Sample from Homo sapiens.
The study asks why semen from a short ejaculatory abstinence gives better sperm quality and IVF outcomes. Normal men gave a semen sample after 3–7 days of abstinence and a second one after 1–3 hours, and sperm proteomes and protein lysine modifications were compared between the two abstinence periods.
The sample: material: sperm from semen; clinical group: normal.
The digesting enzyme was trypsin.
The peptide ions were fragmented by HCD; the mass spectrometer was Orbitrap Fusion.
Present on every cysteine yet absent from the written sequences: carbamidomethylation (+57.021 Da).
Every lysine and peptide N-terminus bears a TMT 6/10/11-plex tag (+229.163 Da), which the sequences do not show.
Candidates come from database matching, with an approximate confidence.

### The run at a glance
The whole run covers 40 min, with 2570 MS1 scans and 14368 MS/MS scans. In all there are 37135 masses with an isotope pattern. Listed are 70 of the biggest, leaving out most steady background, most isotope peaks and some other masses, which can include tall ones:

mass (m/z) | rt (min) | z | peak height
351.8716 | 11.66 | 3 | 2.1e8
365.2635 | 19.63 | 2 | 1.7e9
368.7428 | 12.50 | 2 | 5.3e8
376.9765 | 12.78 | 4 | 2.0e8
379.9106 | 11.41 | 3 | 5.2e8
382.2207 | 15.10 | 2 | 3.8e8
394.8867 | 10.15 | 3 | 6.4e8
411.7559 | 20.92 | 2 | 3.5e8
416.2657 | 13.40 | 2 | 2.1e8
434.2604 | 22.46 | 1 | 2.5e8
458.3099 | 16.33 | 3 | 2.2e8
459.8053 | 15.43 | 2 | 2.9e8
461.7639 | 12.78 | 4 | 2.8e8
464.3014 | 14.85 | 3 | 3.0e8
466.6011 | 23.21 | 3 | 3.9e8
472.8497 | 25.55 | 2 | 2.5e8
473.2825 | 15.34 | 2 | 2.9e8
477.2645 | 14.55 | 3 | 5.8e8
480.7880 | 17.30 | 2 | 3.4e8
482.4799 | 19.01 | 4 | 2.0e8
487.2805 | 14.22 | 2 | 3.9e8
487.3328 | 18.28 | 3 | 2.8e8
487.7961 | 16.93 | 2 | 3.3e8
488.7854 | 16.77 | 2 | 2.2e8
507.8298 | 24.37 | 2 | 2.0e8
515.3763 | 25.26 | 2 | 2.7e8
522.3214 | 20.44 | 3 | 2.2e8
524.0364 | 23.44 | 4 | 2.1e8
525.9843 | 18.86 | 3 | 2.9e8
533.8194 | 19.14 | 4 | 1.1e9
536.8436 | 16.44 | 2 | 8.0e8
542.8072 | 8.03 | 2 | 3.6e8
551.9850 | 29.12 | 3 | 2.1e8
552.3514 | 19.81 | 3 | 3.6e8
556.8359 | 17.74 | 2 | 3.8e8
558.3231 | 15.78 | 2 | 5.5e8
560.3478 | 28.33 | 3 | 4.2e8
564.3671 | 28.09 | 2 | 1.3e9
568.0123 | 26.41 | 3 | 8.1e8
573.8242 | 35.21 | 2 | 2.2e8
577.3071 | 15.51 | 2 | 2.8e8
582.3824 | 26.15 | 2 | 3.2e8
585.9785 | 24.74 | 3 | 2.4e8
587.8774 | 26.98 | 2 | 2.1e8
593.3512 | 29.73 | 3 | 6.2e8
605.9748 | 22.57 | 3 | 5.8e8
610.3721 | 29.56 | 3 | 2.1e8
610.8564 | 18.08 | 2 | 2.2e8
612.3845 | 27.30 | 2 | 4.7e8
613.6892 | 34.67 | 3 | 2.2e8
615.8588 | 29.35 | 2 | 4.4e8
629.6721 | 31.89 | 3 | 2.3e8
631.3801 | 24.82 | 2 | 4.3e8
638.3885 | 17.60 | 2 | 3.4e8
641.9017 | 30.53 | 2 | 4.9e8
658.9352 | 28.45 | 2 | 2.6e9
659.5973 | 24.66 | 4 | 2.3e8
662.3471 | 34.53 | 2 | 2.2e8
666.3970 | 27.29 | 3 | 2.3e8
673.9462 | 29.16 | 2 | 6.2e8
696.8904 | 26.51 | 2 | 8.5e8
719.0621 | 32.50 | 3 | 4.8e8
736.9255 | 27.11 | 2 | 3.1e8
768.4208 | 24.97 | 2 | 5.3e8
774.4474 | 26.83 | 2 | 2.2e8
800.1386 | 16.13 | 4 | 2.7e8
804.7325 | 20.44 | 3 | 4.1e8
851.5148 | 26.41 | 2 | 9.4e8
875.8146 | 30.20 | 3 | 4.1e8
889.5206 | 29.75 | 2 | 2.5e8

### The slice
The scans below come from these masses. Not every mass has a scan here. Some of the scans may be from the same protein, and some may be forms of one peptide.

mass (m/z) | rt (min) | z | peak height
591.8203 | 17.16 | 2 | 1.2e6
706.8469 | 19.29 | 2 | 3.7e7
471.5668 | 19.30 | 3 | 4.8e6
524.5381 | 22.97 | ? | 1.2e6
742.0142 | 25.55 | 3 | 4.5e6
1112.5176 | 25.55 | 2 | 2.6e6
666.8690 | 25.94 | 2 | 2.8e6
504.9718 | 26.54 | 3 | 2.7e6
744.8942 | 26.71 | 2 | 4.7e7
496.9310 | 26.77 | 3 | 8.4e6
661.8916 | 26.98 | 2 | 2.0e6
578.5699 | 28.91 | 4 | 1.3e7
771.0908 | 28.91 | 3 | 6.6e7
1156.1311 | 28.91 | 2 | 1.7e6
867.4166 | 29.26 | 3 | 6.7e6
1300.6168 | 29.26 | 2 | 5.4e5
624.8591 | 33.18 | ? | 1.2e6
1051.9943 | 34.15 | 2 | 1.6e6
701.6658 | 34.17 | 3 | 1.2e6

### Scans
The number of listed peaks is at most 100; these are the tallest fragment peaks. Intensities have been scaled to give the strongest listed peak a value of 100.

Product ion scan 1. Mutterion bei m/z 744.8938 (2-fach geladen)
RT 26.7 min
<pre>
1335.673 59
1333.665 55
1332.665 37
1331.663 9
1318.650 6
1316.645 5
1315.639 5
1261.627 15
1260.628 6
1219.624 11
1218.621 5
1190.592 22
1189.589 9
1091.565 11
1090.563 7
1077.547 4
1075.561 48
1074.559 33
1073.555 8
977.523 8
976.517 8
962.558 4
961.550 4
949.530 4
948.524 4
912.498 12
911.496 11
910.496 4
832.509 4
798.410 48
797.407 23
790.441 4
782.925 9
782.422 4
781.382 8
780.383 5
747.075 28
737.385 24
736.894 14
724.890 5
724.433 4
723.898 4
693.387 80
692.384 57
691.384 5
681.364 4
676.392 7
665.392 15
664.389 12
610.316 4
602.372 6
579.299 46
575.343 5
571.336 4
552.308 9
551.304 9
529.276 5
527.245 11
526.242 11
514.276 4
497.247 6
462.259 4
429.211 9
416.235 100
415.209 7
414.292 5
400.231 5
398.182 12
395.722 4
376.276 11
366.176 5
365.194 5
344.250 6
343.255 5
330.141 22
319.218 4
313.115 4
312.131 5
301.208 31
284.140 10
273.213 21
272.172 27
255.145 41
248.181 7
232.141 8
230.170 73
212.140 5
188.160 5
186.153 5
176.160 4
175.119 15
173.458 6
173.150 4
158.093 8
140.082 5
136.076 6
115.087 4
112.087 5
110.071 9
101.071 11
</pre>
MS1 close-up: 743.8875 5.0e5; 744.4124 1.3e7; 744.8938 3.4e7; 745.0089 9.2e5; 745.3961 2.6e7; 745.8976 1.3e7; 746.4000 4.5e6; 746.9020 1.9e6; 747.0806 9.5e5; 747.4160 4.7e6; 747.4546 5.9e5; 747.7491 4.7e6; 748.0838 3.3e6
Call: ADYLPWNQPR
How sure: 0.99
Alternatives: none close
Source protein: Stabilizer of axonemal microtubules 1 (SAXO1, Q8IYX7)
Interpreted peaks:
175.119 y1+
272.172 y2+
400.231 y3+
514.276 y4+
797.407 y6+
910.496 y7+
1073.555 y8+
301.208 b1+
416.235 b2+
579.299 b3+
692.384 b4+
158.093 y1-NH3+
255.145 y2-NH3+
497.247 y4-NH3+
780.383 y6-NH3+
273.213 a1+
551.304 a3+
664.389 a4+
398.182 internal PWN
526.242 internal PWNQ
101.071 imm(Q)
112.087 imm(R-NH3)
136.076 imm(Y)
230.170 intact tag

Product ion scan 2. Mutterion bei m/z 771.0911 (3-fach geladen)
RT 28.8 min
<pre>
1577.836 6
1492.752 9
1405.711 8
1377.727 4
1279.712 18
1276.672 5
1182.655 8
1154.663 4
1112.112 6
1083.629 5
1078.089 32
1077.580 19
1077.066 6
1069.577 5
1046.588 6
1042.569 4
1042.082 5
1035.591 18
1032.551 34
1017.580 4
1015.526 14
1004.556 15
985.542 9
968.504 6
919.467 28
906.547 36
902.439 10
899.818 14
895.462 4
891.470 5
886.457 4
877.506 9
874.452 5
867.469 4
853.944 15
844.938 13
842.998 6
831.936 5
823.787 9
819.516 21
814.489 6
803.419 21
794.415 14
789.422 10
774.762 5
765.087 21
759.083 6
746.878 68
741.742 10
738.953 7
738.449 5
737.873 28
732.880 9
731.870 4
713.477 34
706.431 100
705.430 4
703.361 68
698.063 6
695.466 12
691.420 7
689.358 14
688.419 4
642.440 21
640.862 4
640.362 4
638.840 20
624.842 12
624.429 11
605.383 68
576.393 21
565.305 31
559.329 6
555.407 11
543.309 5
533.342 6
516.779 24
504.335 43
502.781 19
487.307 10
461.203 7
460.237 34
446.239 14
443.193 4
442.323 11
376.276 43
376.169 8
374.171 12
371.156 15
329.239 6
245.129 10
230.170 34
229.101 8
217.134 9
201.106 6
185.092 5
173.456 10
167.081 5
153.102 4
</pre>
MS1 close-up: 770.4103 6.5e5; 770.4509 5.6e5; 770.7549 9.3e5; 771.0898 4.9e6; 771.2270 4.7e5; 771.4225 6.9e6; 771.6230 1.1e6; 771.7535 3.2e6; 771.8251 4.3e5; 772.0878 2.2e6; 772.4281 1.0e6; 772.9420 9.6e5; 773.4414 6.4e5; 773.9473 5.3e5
Call: FRPCEIPFESLTTQK
How sure: 0.99
Alternatives: none close
Source protein: Stabilizer of axonemal microtubules 1 (SAXO1, Q8IYX7)
Interpreted peaks:
376.276 y1+
504.335 y2+
605.383 y3+
706.431 y4+
819.516 y5+
906.547 y6+
1035.591 y7+
1182.655 y8+
1279.712 y9+
640.362 y9++
533.342 b2+
919.467 b5+
460.237 b5++
1032.551 b6+
516.779 b6++
565.305 b7++
1276.672 b8+
638.840 b8++
1405.711 b9+
703.361 b9++
1492.752 b10+
746.878 b10++
803.419 b11++
853.944 b12++
968.504 b14++
487.307 y2-NH3+
688.419 y4-H2O+
1017.580 y7-H2O+
902.439 b5-NH3+
1015.526 b6-NH3+
737.873 b10-H2O++
794.415 b11-H2O++
844.938 b12-H2O++
895.462 b13-H2O++
891.470 a5+
1004.556 a6+
1377.727 a9+
765.087 precursor-H2O+++
217.134 internal PF-CO
245.129 internal PF
374.171 internal PFE
461.203 internal PFES
230.170 intact tag
640.862 y9++ 13C

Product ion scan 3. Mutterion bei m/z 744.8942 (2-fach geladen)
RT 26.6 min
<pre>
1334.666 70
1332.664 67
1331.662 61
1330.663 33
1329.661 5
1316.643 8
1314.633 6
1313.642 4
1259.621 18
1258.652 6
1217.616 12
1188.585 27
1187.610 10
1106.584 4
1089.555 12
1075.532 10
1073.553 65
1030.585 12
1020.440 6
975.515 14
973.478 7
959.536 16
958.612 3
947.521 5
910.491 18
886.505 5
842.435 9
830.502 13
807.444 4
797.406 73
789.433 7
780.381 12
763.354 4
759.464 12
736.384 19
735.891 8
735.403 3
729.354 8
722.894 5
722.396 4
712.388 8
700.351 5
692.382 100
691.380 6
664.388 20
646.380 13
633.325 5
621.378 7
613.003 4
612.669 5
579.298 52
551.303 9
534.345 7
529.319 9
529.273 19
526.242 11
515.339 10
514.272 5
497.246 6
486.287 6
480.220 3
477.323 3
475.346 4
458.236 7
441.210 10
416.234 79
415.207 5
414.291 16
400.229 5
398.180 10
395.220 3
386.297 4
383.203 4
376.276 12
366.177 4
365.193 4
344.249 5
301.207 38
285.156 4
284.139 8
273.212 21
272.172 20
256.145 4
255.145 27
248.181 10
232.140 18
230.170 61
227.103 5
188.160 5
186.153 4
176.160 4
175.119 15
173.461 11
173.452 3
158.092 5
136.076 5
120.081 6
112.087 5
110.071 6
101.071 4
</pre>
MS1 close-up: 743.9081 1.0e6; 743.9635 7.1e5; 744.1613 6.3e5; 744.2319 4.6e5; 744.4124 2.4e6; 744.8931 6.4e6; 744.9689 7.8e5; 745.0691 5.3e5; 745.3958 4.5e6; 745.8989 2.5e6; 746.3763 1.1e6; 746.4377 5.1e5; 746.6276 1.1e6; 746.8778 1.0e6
The same precursor as scan 1 and at about the same time. Shared peaks include that scan's b4+, y1+, y2+, y3+, y4+, y6+, y7+ and y8+.
Call: ADYLPWNQPR
How sure: 0.99
Alternatives: none close
Source protein: Stabilizer of axonemal microtubules 1 (SAXO1, Q8IYX7)
Interpreted peaks:
175.119 y1+
272.172 y2+
400.229 y3+
514.272 y4+
700.351 y5+
797.406 y6+
910.491 y7+
1073.553 y8+
1188.585 y9+
301.207 b1+
416.234 b2+
579.298 b3+
692.382 b4+
789.433 b5+
975.515 b6+
1089.555 b7+
1217.616 b8+
158.092 y1-NH3+
255.145 y2-NH3+
383.203 y3-NH3+
497.246 y4-NH3+
780.381 y6-NH3+
273.212 a1+
551.303 a3+
664.388 a4+
947.521 a6+
735.891 precursor-H2O++
736.384 precursor-NH3++
256.145 internal PW-CO
284.139 internal PW
398.180 internal PWN
526.242 internal PWNQ
101.071 imm(Q)
112.087 imm(R-NH3)
136.076 imm(Y)
230.170 intact tag

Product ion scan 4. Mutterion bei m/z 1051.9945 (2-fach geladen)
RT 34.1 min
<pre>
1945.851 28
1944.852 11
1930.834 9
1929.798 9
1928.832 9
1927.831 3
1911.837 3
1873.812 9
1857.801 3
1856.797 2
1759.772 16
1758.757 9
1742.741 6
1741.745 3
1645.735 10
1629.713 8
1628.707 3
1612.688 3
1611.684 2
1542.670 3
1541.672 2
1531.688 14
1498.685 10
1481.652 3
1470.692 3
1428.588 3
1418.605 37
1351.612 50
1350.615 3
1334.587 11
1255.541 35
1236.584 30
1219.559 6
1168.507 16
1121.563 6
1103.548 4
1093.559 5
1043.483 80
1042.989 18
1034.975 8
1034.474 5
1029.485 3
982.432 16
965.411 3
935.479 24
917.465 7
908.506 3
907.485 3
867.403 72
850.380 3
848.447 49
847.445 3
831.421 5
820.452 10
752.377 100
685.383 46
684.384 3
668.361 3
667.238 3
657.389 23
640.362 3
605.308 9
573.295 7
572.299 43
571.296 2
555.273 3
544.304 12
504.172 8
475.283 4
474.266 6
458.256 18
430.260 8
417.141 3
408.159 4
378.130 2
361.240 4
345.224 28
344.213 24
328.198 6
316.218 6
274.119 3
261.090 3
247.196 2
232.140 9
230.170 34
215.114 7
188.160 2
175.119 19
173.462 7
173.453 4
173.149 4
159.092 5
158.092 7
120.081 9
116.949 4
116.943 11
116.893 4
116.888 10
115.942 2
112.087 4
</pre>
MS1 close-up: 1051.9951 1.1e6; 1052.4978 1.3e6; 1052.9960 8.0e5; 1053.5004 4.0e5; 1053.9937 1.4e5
Call: NNNLYSWDDFMELGR
How sure: 0.99
Alternatives: none close
Source protein: Long-chain-fatty-acid--CoA ligase ACSBG2 (ACSBG2, Q5FVE4)
Interpreted peaks:
175.119 y1+
232.140 y2+
345.224 y3+
474.266 y4+
605.308 y5+
752.377 y6+
867.403 y7+
982.432 y8+
1168.507 y9+
1255.541 y10+
1418.605 y11+
1531.688 y12+
1645.735 y13+
1759.772 y14+
344.213 b1+
458.256 b2+
572.299 b3+
685.383 b4+
848.447 b5+
935.479 b6+
1121.563 b7+
1236.584 b8+
1351.612 b9+
1498.685 b10+
1629.713 b11+
1758.757 b12+
158.092 y1-NH3+
215.114 y2-NH3+
328.198 y3-NH3+
850.380 y7-NH3+
965.411 y8-NH3+
1628.707 y13-NH3+
1742.741 y14-NH3+
555.273 b3-NH3+
668.361 b4-NH3+
831.421 b5-NH3+
917.465 b6-H2O+
1103.548 b7-H2O+
1219.559 b8-NH3+
1334.587 b9-NH3+
1481.652 b10-NH3+
1612.688 b11-NH3+
1741.745 b12-NH3+
1911.837 b14-NH3+
316.218 a1+
430.260 a2+
544.304 a3+
657.389 a4+
820.452 a5+
907.485 a6+
1093.559 a7+
1470.692 a10+
1042.989 precursor-H2O++
1043.483 precursor-NH3++
261.090 internal ME
274.119 internal SW
378.130 internal DDF
408.159 internal FME
417.141 internal WDD
504.172 internal SWDD
112.087 imm(R-NH3)
120.081 imm(F)
159.092 imm(W)
230.170 intact tag

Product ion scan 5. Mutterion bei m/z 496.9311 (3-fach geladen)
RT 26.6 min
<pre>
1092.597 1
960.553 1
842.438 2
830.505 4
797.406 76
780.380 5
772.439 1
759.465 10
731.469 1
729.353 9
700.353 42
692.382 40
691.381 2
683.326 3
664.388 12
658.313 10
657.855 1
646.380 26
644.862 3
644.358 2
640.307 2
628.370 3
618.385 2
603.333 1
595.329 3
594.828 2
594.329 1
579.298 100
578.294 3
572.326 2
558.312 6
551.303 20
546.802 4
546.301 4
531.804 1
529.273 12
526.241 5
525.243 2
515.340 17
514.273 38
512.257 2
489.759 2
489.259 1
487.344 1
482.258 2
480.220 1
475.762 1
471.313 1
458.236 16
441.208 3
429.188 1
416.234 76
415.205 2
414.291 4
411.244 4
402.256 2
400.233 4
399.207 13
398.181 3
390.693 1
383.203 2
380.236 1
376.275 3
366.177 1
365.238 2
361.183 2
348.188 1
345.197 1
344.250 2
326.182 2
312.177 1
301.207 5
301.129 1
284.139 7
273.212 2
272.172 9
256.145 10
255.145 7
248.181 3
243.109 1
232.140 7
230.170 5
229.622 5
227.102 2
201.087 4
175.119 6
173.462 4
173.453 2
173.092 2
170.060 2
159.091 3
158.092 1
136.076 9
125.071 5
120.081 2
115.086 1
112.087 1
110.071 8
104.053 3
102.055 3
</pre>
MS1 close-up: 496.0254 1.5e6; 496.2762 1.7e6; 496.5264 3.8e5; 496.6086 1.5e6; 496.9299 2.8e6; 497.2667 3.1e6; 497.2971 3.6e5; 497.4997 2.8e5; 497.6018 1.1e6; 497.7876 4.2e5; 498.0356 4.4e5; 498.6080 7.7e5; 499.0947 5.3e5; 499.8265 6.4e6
Same neutral mass as scan 1, at another charge and at about the same time. Shared peaks include scan 1's b2+, b3+, b4+, y1+, y2+, y3+, y4+ and y6+.
Call: ADYLPWNQPR
How sure: 0.99
Alternatives: none close
Source protein: Stabilizer of axonemal microtubules 1 (SAXO1, Q8IYX7)
Interpreted peaks:
175.119 y1+
272.172 y2+
400.233 y3+
514.273 y4+
700.353 y5+
797.406 y6+
399.207 y6++
301.207 b1+
416.234 b2+
579.298 b3+
692.382 b4+
158.092 y1-NH3+
255.145 y2-NH3+
383.203 y3-NH3+
683.326 y5-NH3+
780.380 y6-NH3+
390.693 y6-NH3++
273.212 a1+
551.303 a3+
664.388 a4+
243.109 internal NQ
256.145 internal PW-CO
284.139 internal PW
301.129 internal WN
398.181 internal PWN
429.188 internal WNQ
526.241 internal PWNQ
112.087 imm(R-NH3)
136.076 imm(Y)
159.091 imm(W)
230.170 intact tag

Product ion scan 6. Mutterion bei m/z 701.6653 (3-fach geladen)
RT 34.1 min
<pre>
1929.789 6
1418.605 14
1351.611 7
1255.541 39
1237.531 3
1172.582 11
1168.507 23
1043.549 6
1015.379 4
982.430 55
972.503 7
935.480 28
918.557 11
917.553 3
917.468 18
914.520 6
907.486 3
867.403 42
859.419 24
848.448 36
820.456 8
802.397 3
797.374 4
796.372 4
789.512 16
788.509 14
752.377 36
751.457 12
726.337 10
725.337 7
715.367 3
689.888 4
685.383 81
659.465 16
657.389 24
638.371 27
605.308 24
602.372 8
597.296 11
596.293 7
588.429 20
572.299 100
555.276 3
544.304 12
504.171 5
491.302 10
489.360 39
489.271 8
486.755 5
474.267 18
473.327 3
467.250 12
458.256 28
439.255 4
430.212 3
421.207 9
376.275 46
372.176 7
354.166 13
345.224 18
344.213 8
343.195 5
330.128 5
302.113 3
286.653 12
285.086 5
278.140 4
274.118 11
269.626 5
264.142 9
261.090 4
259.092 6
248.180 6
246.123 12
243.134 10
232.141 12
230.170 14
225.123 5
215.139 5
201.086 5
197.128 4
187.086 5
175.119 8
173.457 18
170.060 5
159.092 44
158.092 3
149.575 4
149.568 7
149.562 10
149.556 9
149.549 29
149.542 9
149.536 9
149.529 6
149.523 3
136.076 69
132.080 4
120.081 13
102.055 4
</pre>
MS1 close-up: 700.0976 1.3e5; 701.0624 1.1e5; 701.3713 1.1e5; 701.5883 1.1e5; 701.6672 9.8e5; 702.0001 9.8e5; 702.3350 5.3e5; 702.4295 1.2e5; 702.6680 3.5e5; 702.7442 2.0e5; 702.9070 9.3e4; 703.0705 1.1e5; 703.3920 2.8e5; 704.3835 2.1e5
The same neutral mass as scan 4, in a different charge state and at about the same time. Shared peaks include scan 4's y4+, y5+, y6+, y7+, y8+, y9+, y10+ and y11+.
Call: NNNLYSWDDFMELGR
How sure: 0.99
Alternatives: none close
Source protein: Long-chain-fatty-acid--CoA ligase ACSBG2 (ACSBG2, Q5FVE4)
Interpreted peaks:
175.119 y1+
232.141 y2+
345.224 y3+
474.267 y4+
605.308 y5+
752.377 y6+
867.403 y7+
982.430 y8+
1168.507 y9+
1255.541 y10+
1418.605 y11+
344.213 b1+
458.256 b2+
572.299 b3+
685.383 b4+
848.448 b5+
935.480 b6+
1351.611 b9+
158.092 y1-NH3+
1237.531 y10-H2O+
555.276 b3-NH3+
917.468 b6-H2O+
544.304 a3+
657.389 a4+
820.456 a5+
907.486 a6+
215.139 internal EL-CO
225.123 internal EL-H2O
243.134 internal EL
246.123 internal SW-CO
261.090 internal ME
274.118 internal SW
302.113 internal WD
504.171 internal SWDD
102.055 imm(E)
120.081 imm(F)
136.076 imm(Y)
159.092 imm(W)
230.170 intact tag

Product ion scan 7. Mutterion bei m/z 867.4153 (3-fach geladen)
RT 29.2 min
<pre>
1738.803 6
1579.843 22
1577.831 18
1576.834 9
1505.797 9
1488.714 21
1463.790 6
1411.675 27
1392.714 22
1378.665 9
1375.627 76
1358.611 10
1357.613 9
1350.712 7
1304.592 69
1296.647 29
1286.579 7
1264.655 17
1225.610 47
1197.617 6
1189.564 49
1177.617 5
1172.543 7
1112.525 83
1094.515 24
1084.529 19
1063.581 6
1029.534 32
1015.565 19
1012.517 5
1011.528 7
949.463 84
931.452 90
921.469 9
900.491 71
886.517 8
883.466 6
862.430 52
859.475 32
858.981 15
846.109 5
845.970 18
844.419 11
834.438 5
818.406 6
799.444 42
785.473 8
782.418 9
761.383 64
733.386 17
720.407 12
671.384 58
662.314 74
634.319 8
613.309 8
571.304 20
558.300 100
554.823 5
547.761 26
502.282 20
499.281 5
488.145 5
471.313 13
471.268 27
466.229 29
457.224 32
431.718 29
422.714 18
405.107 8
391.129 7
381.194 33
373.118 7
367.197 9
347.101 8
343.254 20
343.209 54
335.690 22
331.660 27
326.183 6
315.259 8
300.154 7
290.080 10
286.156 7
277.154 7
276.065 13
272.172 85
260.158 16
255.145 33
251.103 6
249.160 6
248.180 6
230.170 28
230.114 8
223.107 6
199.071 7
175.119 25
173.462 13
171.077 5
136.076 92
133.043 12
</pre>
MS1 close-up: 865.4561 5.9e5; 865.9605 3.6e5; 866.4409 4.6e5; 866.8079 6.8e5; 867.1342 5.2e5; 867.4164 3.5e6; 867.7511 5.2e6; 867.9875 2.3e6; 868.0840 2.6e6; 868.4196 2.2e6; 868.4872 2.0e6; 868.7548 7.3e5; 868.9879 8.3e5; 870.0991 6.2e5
Call: GTNCVTSYLADCETQLSQAPR
How sure: 0.99
Alternatives: none close
Source protein: Fatty-acid amide hydrolase 1 (FAAH, O00519)
Interpreted peaks:
175.119 y1+
272.172 y2+
343.209 y3+
471.268 y4+
558.300 y5+
671.384 y6+
799.444 y7+
900.491 y8+
1029.534 y9+
1189.564 y10+
1304.592 y11+
1375.627 y12+
1488.714 y13+
1738.803 y15+
502.282 b3+
662.314 b4+
761.383 b5+
862.430 b6+
949.463 b7+
1112.525 b8+
1225.610 b9+
1296.647 b10+
1411.675 b11+
255.145 y2-NH3+
326.183 y3-NH3+
782.418 y7-NH3+
883.466 y8-NH3+
1011.528 y9-H2O+
1172.543 y10-NH3+
1286.579 y11-H2O+
1357.613 y12-H2O+
1358.611 y12-NH3+
844.419 b6-H2O+
931.452 b7-H2O+
1094.515 b8-H2O+
634.319 a4+
733.386 a5+
834.438 a6+
921.469 a7+
1084.529 a8+
1197.617 a9+
223.107 internal SY-CO
230.114 internal TQ
249.160 internal YL-CO
251.103 internal SY
276.065 internal DC
277.154 internal YL
290.080 internal CE
300.154 internal LAD
347.101 internal ADC
373.118 internal CET-H2O
391.129 internal CET
405.107 internal DCE
133.043 imm(C(cam))
136.076 imm(Y)
230.170 intact tag

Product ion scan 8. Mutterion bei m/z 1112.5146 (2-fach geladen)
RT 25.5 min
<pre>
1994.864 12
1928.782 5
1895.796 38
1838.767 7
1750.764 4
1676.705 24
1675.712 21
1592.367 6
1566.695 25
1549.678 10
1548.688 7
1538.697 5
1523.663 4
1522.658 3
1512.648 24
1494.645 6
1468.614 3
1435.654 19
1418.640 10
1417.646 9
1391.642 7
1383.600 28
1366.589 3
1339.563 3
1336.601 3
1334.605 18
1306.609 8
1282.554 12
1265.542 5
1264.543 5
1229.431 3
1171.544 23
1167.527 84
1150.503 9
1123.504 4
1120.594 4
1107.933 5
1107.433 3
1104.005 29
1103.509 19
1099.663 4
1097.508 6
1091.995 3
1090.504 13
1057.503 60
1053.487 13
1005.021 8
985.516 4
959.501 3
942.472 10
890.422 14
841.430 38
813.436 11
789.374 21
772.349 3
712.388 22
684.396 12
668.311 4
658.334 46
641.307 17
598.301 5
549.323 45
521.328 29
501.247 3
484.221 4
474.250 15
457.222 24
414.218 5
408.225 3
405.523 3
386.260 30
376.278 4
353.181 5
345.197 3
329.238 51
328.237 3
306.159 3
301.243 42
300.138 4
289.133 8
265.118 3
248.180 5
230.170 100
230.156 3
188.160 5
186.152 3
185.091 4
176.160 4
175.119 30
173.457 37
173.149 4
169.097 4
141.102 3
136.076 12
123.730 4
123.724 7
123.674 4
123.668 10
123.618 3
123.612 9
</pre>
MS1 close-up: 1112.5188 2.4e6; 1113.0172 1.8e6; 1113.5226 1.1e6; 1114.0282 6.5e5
Call: VGYYETDNYTMPSPAMR
How sure: 0.99
Alternatives: none close
Source protein: Fatty-acid amide hydrolase 1 (FAAH, O00519)
Interpreted peaks:
175.119 y1+
306.159 y2+
474.250 y4+
658.334 y6+
789.374 y7+
890.422 y8+
1053.487 y9+
1167.527 y10+
1282.554 y11+
1383.600 y12+
1512.648 y13+
1675.712 y14+
1838.767 y15+
1895.796 y16+
329.238 b1+
386.260 b2+
549.323 b3+
712.388 b4+
841.430 b5+
942.472 b6+
1057.503 b7+
1171.544 b8+
1334.605 b9+
1435.654 b10+
1566.695 b11+
289.133 y2-NH3+
457.222 y4-NH3+
641.307 y6-NH3+
772.349 y7-NH3+
1150.503 y10-NH3+
1264.543 y11-H2O+
1366.589 y12-NH3+
1494.645 y13-H2O+
1417.646 b10-H2O+
1418.640 b10-NH3+
1548.688 b11-H2O+
1549.678 b11-NH3+
301.243 a1+
521.328 a3+
684.396 a4+
813.436 a5+
1306.609 a9+
1538.697 a11+
1103.509 precursor-H2O++
1104.005 precursor-NH3++
141.102 internal PA-CO
169.097 internal PA
185.091 internal PS
265.118 internal YT
300.138 internal PAM
353.181 internal PSPA
484.221 internal PSPAM
136.076 imm(Y)
230.170 intact tag
1265.542 y11-H2O+ 13C
1676.705 y14+ 13C

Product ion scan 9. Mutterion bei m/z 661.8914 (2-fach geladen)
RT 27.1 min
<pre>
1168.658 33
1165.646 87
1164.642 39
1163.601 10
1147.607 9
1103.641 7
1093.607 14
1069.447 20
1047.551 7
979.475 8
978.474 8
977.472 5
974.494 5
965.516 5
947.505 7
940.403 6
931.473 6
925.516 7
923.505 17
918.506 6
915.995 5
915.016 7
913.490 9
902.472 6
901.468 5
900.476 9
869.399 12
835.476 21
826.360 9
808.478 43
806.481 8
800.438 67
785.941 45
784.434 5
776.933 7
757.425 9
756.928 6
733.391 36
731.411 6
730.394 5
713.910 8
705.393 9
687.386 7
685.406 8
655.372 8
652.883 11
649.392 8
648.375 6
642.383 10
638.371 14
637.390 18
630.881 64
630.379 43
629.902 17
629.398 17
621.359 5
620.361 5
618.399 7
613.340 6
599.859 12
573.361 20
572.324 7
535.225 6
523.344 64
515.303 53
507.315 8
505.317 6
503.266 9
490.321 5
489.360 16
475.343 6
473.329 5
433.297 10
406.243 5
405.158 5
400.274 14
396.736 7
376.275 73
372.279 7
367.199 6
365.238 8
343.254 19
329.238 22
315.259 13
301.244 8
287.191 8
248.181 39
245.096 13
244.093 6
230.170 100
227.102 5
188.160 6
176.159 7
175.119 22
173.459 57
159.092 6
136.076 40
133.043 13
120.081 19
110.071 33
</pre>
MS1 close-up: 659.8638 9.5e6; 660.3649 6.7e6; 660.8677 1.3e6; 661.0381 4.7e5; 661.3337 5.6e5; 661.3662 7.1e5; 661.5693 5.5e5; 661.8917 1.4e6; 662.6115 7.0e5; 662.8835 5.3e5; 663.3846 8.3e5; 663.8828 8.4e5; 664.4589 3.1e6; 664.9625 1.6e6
Call: GIN[Deamidated]GIDFK
How sure: 0.99
Alternatives: none close
Source protein: Ceramide transfer protein (CERT1, Q9Y5P4)
Interpreted peaks:
376.275 y1+
523.344 y2+
638.371 y3+
808.478 y5+
923.505 y6+
287.191 b1+
400.274 b2+
515.303 b3+
572.324 b4+
685.406 b5+
800.438 b6+
947.505 b7+
620.361 y3-H2O+
372.279 a2+
652.883 precursor-H2O++
120.081 imm(F)
230.170 intact tag

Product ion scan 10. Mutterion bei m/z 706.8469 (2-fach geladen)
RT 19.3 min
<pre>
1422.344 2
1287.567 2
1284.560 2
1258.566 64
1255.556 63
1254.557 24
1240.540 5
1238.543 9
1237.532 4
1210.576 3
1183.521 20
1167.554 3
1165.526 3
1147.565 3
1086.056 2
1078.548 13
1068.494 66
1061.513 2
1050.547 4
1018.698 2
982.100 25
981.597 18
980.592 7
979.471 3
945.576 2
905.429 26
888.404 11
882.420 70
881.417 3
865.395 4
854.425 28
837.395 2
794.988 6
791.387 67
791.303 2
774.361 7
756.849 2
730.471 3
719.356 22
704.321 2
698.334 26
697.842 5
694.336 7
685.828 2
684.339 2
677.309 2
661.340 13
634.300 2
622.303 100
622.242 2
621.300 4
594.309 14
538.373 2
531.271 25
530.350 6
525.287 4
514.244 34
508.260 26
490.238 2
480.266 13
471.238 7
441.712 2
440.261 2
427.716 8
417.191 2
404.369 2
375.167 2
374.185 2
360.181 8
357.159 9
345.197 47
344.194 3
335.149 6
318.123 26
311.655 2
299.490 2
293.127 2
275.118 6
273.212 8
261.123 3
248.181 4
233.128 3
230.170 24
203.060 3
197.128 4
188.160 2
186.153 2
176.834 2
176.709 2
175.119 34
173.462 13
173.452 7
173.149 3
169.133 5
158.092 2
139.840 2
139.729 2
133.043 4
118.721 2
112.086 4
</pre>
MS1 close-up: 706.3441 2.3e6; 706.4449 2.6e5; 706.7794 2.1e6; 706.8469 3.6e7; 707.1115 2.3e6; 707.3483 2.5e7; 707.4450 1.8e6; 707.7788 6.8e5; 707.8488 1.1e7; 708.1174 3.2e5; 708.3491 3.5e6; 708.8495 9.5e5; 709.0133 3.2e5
Call: DYNPYPVCR
How sure: 0.99
Alternatives: none close
Source protein: Stabilizer of axonemal microtubules 1 (SAXO1, Q8IYX7)
Interpreted peaks:
175.119 y1+
335.149 y2+
531.271 y4+
694.336 y5+
791.387 y6+
905.429 y7+
1068.494 y8+
345.197 b1+
508.260 b2+
622.303 b3+
719.356 b4+
882.420 b5+
979.471 b6+
1078.548 b7+
158.092 y1-NH3+
318.123 y2-NH3+
417.191 y3-NH3+
514.244 y4-NH3+
677.309 y5-NH3+
774.361 y6-NH3+
888.404 y7-NH3+
865.395 b5-NH3+
1061.513 b7-NH3+
480.266 a2+
594.309 a3+
854.425 a5+
1050.547 a7+
697.842 precursor-H2O++
698.334 precursor-NH3++
169.133 internal PV-CO
197.128 internal PV
233.128 internal PY-CO
261.123 internal PY
357.159 internal PVC
375.167 internal YNP
112.086 imm(R-NH3)
133.043 imm(C(cam))
230.170 intact tag

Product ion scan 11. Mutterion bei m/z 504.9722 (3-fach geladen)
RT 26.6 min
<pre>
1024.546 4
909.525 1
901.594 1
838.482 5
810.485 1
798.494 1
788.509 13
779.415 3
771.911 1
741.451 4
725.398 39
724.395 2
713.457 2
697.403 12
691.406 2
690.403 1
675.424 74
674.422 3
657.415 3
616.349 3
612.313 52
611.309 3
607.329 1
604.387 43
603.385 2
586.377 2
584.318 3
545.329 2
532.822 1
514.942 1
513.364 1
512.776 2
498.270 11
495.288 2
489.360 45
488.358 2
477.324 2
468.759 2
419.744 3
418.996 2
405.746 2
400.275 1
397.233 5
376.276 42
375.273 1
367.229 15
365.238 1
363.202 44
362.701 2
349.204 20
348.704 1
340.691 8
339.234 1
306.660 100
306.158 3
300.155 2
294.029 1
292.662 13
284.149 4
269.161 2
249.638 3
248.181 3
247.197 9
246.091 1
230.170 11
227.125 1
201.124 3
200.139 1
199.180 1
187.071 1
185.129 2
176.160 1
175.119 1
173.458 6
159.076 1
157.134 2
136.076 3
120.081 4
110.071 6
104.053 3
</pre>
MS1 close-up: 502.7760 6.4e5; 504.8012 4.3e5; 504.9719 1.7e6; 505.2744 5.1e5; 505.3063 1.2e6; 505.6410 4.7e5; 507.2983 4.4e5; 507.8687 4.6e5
Call: HMNLLADLK
How sure: 0.99
Alternatives: none close
Source protein: 3',5'-cyclic-AMP phosphodiesterase 4D (PDE4D, Q08499) (or a close relative)
Interpreted peaks:
376.276 y1+
489.360 y2+
604.387 y3+
675.424 y4+
788.509 y5+
901.594 y6+
367.229 b1+
498.270 b2+
249.638 b2++
612.313 b3+
306.660 b3++
725.398 b4+
363.202 b4++
838.482 b5+
419.744 b5++
909.525 b6+
1024.546 b7+
512.776 b7++
586.377 y3-H2O+
657.415 y4-H2O+
339.234 a1+
584.318 a3+
697.403 a4+
810.485 a5+
157.134 internal LA-CO
159.076 internal AD-CO
185.129 internal LA
187.071 internal AD
246.091 internal MN
300.155 internal LAD
104.053 imm(M)
110.071 imm(H)
230.170 intact tag

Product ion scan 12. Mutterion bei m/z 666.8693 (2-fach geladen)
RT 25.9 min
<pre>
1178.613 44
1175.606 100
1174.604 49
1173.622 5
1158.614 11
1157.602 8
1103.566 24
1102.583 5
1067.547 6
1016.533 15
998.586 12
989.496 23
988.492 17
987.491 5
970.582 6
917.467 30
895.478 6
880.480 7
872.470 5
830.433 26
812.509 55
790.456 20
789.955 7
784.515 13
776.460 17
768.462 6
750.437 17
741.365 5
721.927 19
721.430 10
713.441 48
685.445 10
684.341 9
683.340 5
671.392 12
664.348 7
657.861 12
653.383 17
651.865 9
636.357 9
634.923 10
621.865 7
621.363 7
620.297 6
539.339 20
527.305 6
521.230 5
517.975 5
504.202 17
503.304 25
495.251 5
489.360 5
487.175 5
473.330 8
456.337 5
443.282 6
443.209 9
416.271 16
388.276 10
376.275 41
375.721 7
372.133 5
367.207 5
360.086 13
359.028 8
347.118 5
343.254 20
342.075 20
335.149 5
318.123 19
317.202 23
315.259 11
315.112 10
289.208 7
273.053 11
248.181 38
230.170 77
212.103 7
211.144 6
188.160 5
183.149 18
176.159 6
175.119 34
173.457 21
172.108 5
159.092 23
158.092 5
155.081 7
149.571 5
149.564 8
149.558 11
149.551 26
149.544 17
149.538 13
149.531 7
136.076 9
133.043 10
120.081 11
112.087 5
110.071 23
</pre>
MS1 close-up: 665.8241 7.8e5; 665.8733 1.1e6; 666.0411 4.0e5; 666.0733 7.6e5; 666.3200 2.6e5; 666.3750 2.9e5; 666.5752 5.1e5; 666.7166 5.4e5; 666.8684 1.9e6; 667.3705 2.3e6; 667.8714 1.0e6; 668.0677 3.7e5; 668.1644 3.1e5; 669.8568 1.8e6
Call: SVSPLVWCR
How sure: 0.99
Alternatives: none close
Source protein: SLAIN motif-containing protein 2 (SLAIN2, Q9P270)
Interpreted peaks:
175.119 y1+
335.149 y2+
521.230 y3+
620.297 y4+
830.433 y6+
917.467 y7+
1016.533 y8+
317.202 b1+
416.271 b2+
503.304 b3+
713.441 b5+
812.509 b6+
998.586 b7+
1158.614 b8+
158.092 y1-NH3+
318.123 y2-NH3+
504.202 y3-NH3+
289.208 a1+
388.276 a2+
685.445 a5+
784.515 a6+
657.861 precursor-H2O++
112.087 imm(R-NH3)
133.043 imm(C(cam))
159.092 imm(W)
230.170 intact tag

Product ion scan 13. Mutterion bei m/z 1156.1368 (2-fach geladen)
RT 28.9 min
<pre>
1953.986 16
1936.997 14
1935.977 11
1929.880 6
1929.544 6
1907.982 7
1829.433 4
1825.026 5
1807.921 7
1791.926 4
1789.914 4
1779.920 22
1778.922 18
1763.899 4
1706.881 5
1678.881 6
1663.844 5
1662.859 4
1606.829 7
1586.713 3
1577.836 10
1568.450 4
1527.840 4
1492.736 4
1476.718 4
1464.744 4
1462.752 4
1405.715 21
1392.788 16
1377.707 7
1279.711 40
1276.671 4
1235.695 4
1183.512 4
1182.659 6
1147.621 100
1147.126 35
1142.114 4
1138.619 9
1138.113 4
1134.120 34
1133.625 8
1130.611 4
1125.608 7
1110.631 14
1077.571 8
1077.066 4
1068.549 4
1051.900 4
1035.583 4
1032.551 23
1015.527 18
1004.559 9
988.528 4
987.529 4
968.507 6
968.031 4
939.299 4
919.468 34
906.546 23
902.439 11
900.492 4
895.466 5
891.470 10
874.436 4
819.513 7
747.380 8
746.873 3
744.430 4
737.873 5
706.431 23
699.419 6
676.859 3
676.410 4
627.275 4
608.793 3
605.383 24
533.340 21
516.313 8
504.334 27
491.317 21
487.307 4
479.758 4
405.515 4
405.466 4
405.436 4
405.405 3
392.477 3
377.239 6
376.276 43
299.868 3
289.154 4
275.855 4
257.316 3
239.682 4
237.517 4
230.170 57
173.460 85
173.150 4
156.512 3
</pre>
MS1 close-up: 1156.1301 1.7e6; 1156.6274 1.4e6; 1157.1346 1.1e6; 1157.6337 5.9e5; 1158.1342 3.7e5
The same neutral mass as scan 2, at another charge and at about the same time. The peaks in common include scan 2's y2+, y3+, y4+, y5+, y6+, y7+, y8+ and y9+.
Call: FRPCEIPFESLTTQK
How sure: 0.99
Alternatives: none close
Source protein: Stabilizer of axonemal microtubules 1 (SAXO1, Q8IYX7)
Interpreted peaks:
376.276 y1+
504.334 y2+
605.383 y3+
706.431 y4+
819.513 y5+
906.546 y6+
1035.583 y7+
1182.659 y8+
1279.711 y9+
1392.788 y10+
1778.922 y13+
377.239 b1+
533.340 b2+
919.468 b5+
1032.551 b6+
1276.671 b8+
1405.715 b9+
1492.736 b10+
746.873 b10++
1706.881 b12+
1807.921 b13+
1935.977 b14+
968.507 b14++
487.307 y2-NH3+
1663.844 y12-H2O+
516.313 b2-NH3+
902.439 b5-NH3+
1015.527 b6-NH3+
737.873 b10-H2O++
1789.914 b13-H2O+
895.466 b13-H2O++
891.470 a5+
1004.559 a6+
1464.744 a10+
1678.881 a12+
1779.920 a13+
1907.982 a14+
1147.126 precursor-H2O++
1147.621 precursor-NH3++
230.170 intact tag
1936.997 b14+ 13C

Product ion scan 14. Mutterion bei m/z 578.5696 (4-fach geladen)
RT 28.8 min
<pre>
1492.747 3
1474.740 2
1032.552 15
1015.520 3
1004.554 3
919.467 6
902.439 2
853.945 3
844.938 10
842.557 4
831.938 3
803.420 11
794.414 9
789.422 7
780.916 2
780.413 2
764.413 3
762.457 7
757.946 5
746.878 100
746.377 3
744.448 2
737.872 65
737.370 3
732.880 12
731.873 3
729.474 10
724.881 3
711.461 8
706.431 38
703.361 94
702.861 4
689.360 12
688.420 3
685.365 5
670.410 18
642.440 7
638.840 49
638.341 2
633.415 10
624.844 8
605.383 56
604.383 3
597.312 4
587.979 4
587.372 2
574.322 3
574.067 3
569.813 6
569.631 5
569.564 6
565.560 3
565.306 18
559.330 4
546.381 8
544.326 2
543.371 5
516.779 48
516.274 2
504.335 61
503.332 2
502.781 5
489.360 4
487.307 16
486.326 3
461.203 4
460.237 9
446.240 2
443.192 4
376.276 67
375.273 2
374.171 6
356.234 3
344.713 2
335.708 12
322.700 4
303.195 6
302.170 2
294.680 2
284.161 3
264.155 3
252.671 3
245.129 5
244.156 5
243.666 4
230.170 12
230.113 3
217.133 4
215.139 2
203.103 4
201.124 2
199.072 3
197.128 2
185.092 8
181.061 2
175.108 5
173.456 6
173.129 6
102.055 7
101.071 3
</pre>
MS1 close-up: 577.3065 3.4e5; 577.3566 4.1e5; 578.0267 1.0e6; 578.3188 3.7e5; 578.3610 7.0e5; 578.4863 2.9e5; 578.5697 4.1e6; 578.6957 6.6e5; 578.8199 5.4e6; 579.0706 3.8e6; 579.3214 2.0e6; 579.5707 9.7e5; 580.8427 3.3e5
Same neutral mass as scan 2, at another charge and at about the same time. The peaks in common include that scan's b10+, b10++, b11++, b12++, y1+, y2+, y3+ and y4+.
Call: FRPCEIPFESLTTQK
How sure: 0.99
Alternatives: none close
Source protein: Stabilizer of axonemal microtubules 1 (SAXO1, Q8IYX7)
Interpreted peaks:
376.276 y1+
504.335 y2+
252.671 y2++
605.383 y3+
303.195 y3++
706.431 y4+
919.467 b5+
460.237 b5++
1032.552 b6+
516.779 b6++
565.306 b7++
638.840 b8++
703.361 b9++
1492.747 b10+
746.878 b10++
803.420 b11++
853.945 b12++
486.326 y2-H2O+
487.307 y2-NH3+
244.156 y2-NH3++
587.372 y3-H2O+
294.680 y3-NH3++
688.420 y4-H2O+
344.713 y4-H2O++
902.439 b5-NH3+
1015.520 b6-NH3+
1474.740 b10-H2O+
737.872 b10-H2O++
794.414 b11-H2O++
844.938 b12-H2O++
1004.554 a6+
574.067 precursor-H2O++++
173.129 internal SL-CO
175.108 internal TT-CO
185.092 internal TT-H2O
197.128 internal LT-H2O
201.124 internal SL
203.103 internal TT
215.139 internal LT
217.133 internal PF-CO
230.113 internal TQ
245.129 internal PF
284.161 internal SLT-H2O
302.170 internal SLT
374.171 internal PFE
461.203 internal PFES
101.071 imm(Q)
102.055 imm(E)
230.170 intact tag
574.322 precursor-H2O++++ 13C

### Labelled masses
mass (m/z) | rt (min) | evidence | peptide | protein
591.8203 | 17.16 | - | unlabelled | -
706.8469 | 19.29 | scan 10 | DYNPYPVCR | SAXO1
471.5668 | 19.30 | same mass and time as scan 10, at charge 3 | DYNPYPVCR | SAXO1
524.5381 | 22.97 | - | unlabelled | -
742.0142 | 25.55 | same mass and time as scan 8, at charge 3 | VGYYETDNYTMPSPAMR | FAAH
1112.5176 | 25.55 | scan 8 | VGYYETDNYTMPSPAMR | FAAH
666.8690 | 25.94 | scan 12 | SVSPLVWCR | SLAIN2
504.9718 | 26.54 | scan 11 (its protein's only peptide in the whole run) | HMNLLADLK | PDE4D (or a close relative) (rests on one peptide)
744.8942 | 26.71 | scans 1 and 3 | ADYLPWNQPR | SAXO1
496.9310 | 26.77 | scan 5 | ADYLPWNQPR | SAXO1
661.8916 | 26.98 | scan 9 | GIN[Deamidated]GIDFK | CERT1
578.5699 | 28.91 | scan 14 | FRPCEIPFESLTTQK | SAXO1
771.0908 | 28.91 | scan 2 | FRPCEIPFESLTTQK | SAXO1
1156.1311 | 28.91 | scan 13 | FRPCEIPFESLTTQK | SAXO1
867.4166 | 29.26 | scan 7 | GTNCVTSYLADCETQLSQAPR | FAAH
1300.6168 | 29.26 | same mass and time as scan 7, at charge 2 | GTNCVTSYLADCETQLSQAPR | FAAH
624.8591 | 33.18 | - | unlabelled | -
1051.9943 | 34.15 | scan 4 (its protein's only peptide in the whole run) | NNNLYSWDDFMELGR | ACSBG2 (rests on one peptide)
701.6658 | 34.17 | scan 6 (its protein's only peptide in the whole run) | NNNLYSWDDFMELGR | ACSBG2 (rests on one peptide)

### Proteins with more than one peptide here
- Scans 1, 2, 3, 5, 10, 13 and 14: 3 peptides of Stabilizer of axonemal microtubules 1 (SAXO1, Q8IYX7). These scans cover residues 108-116, 141-150 and 227-241 of its 474 residues.
- Scans 7 and 8: 2 peptides of Fatty-acid amide hydrolase 1 (FAAH, O00519). These scans cover residues 110-130 and 327-343 of its 579 residues.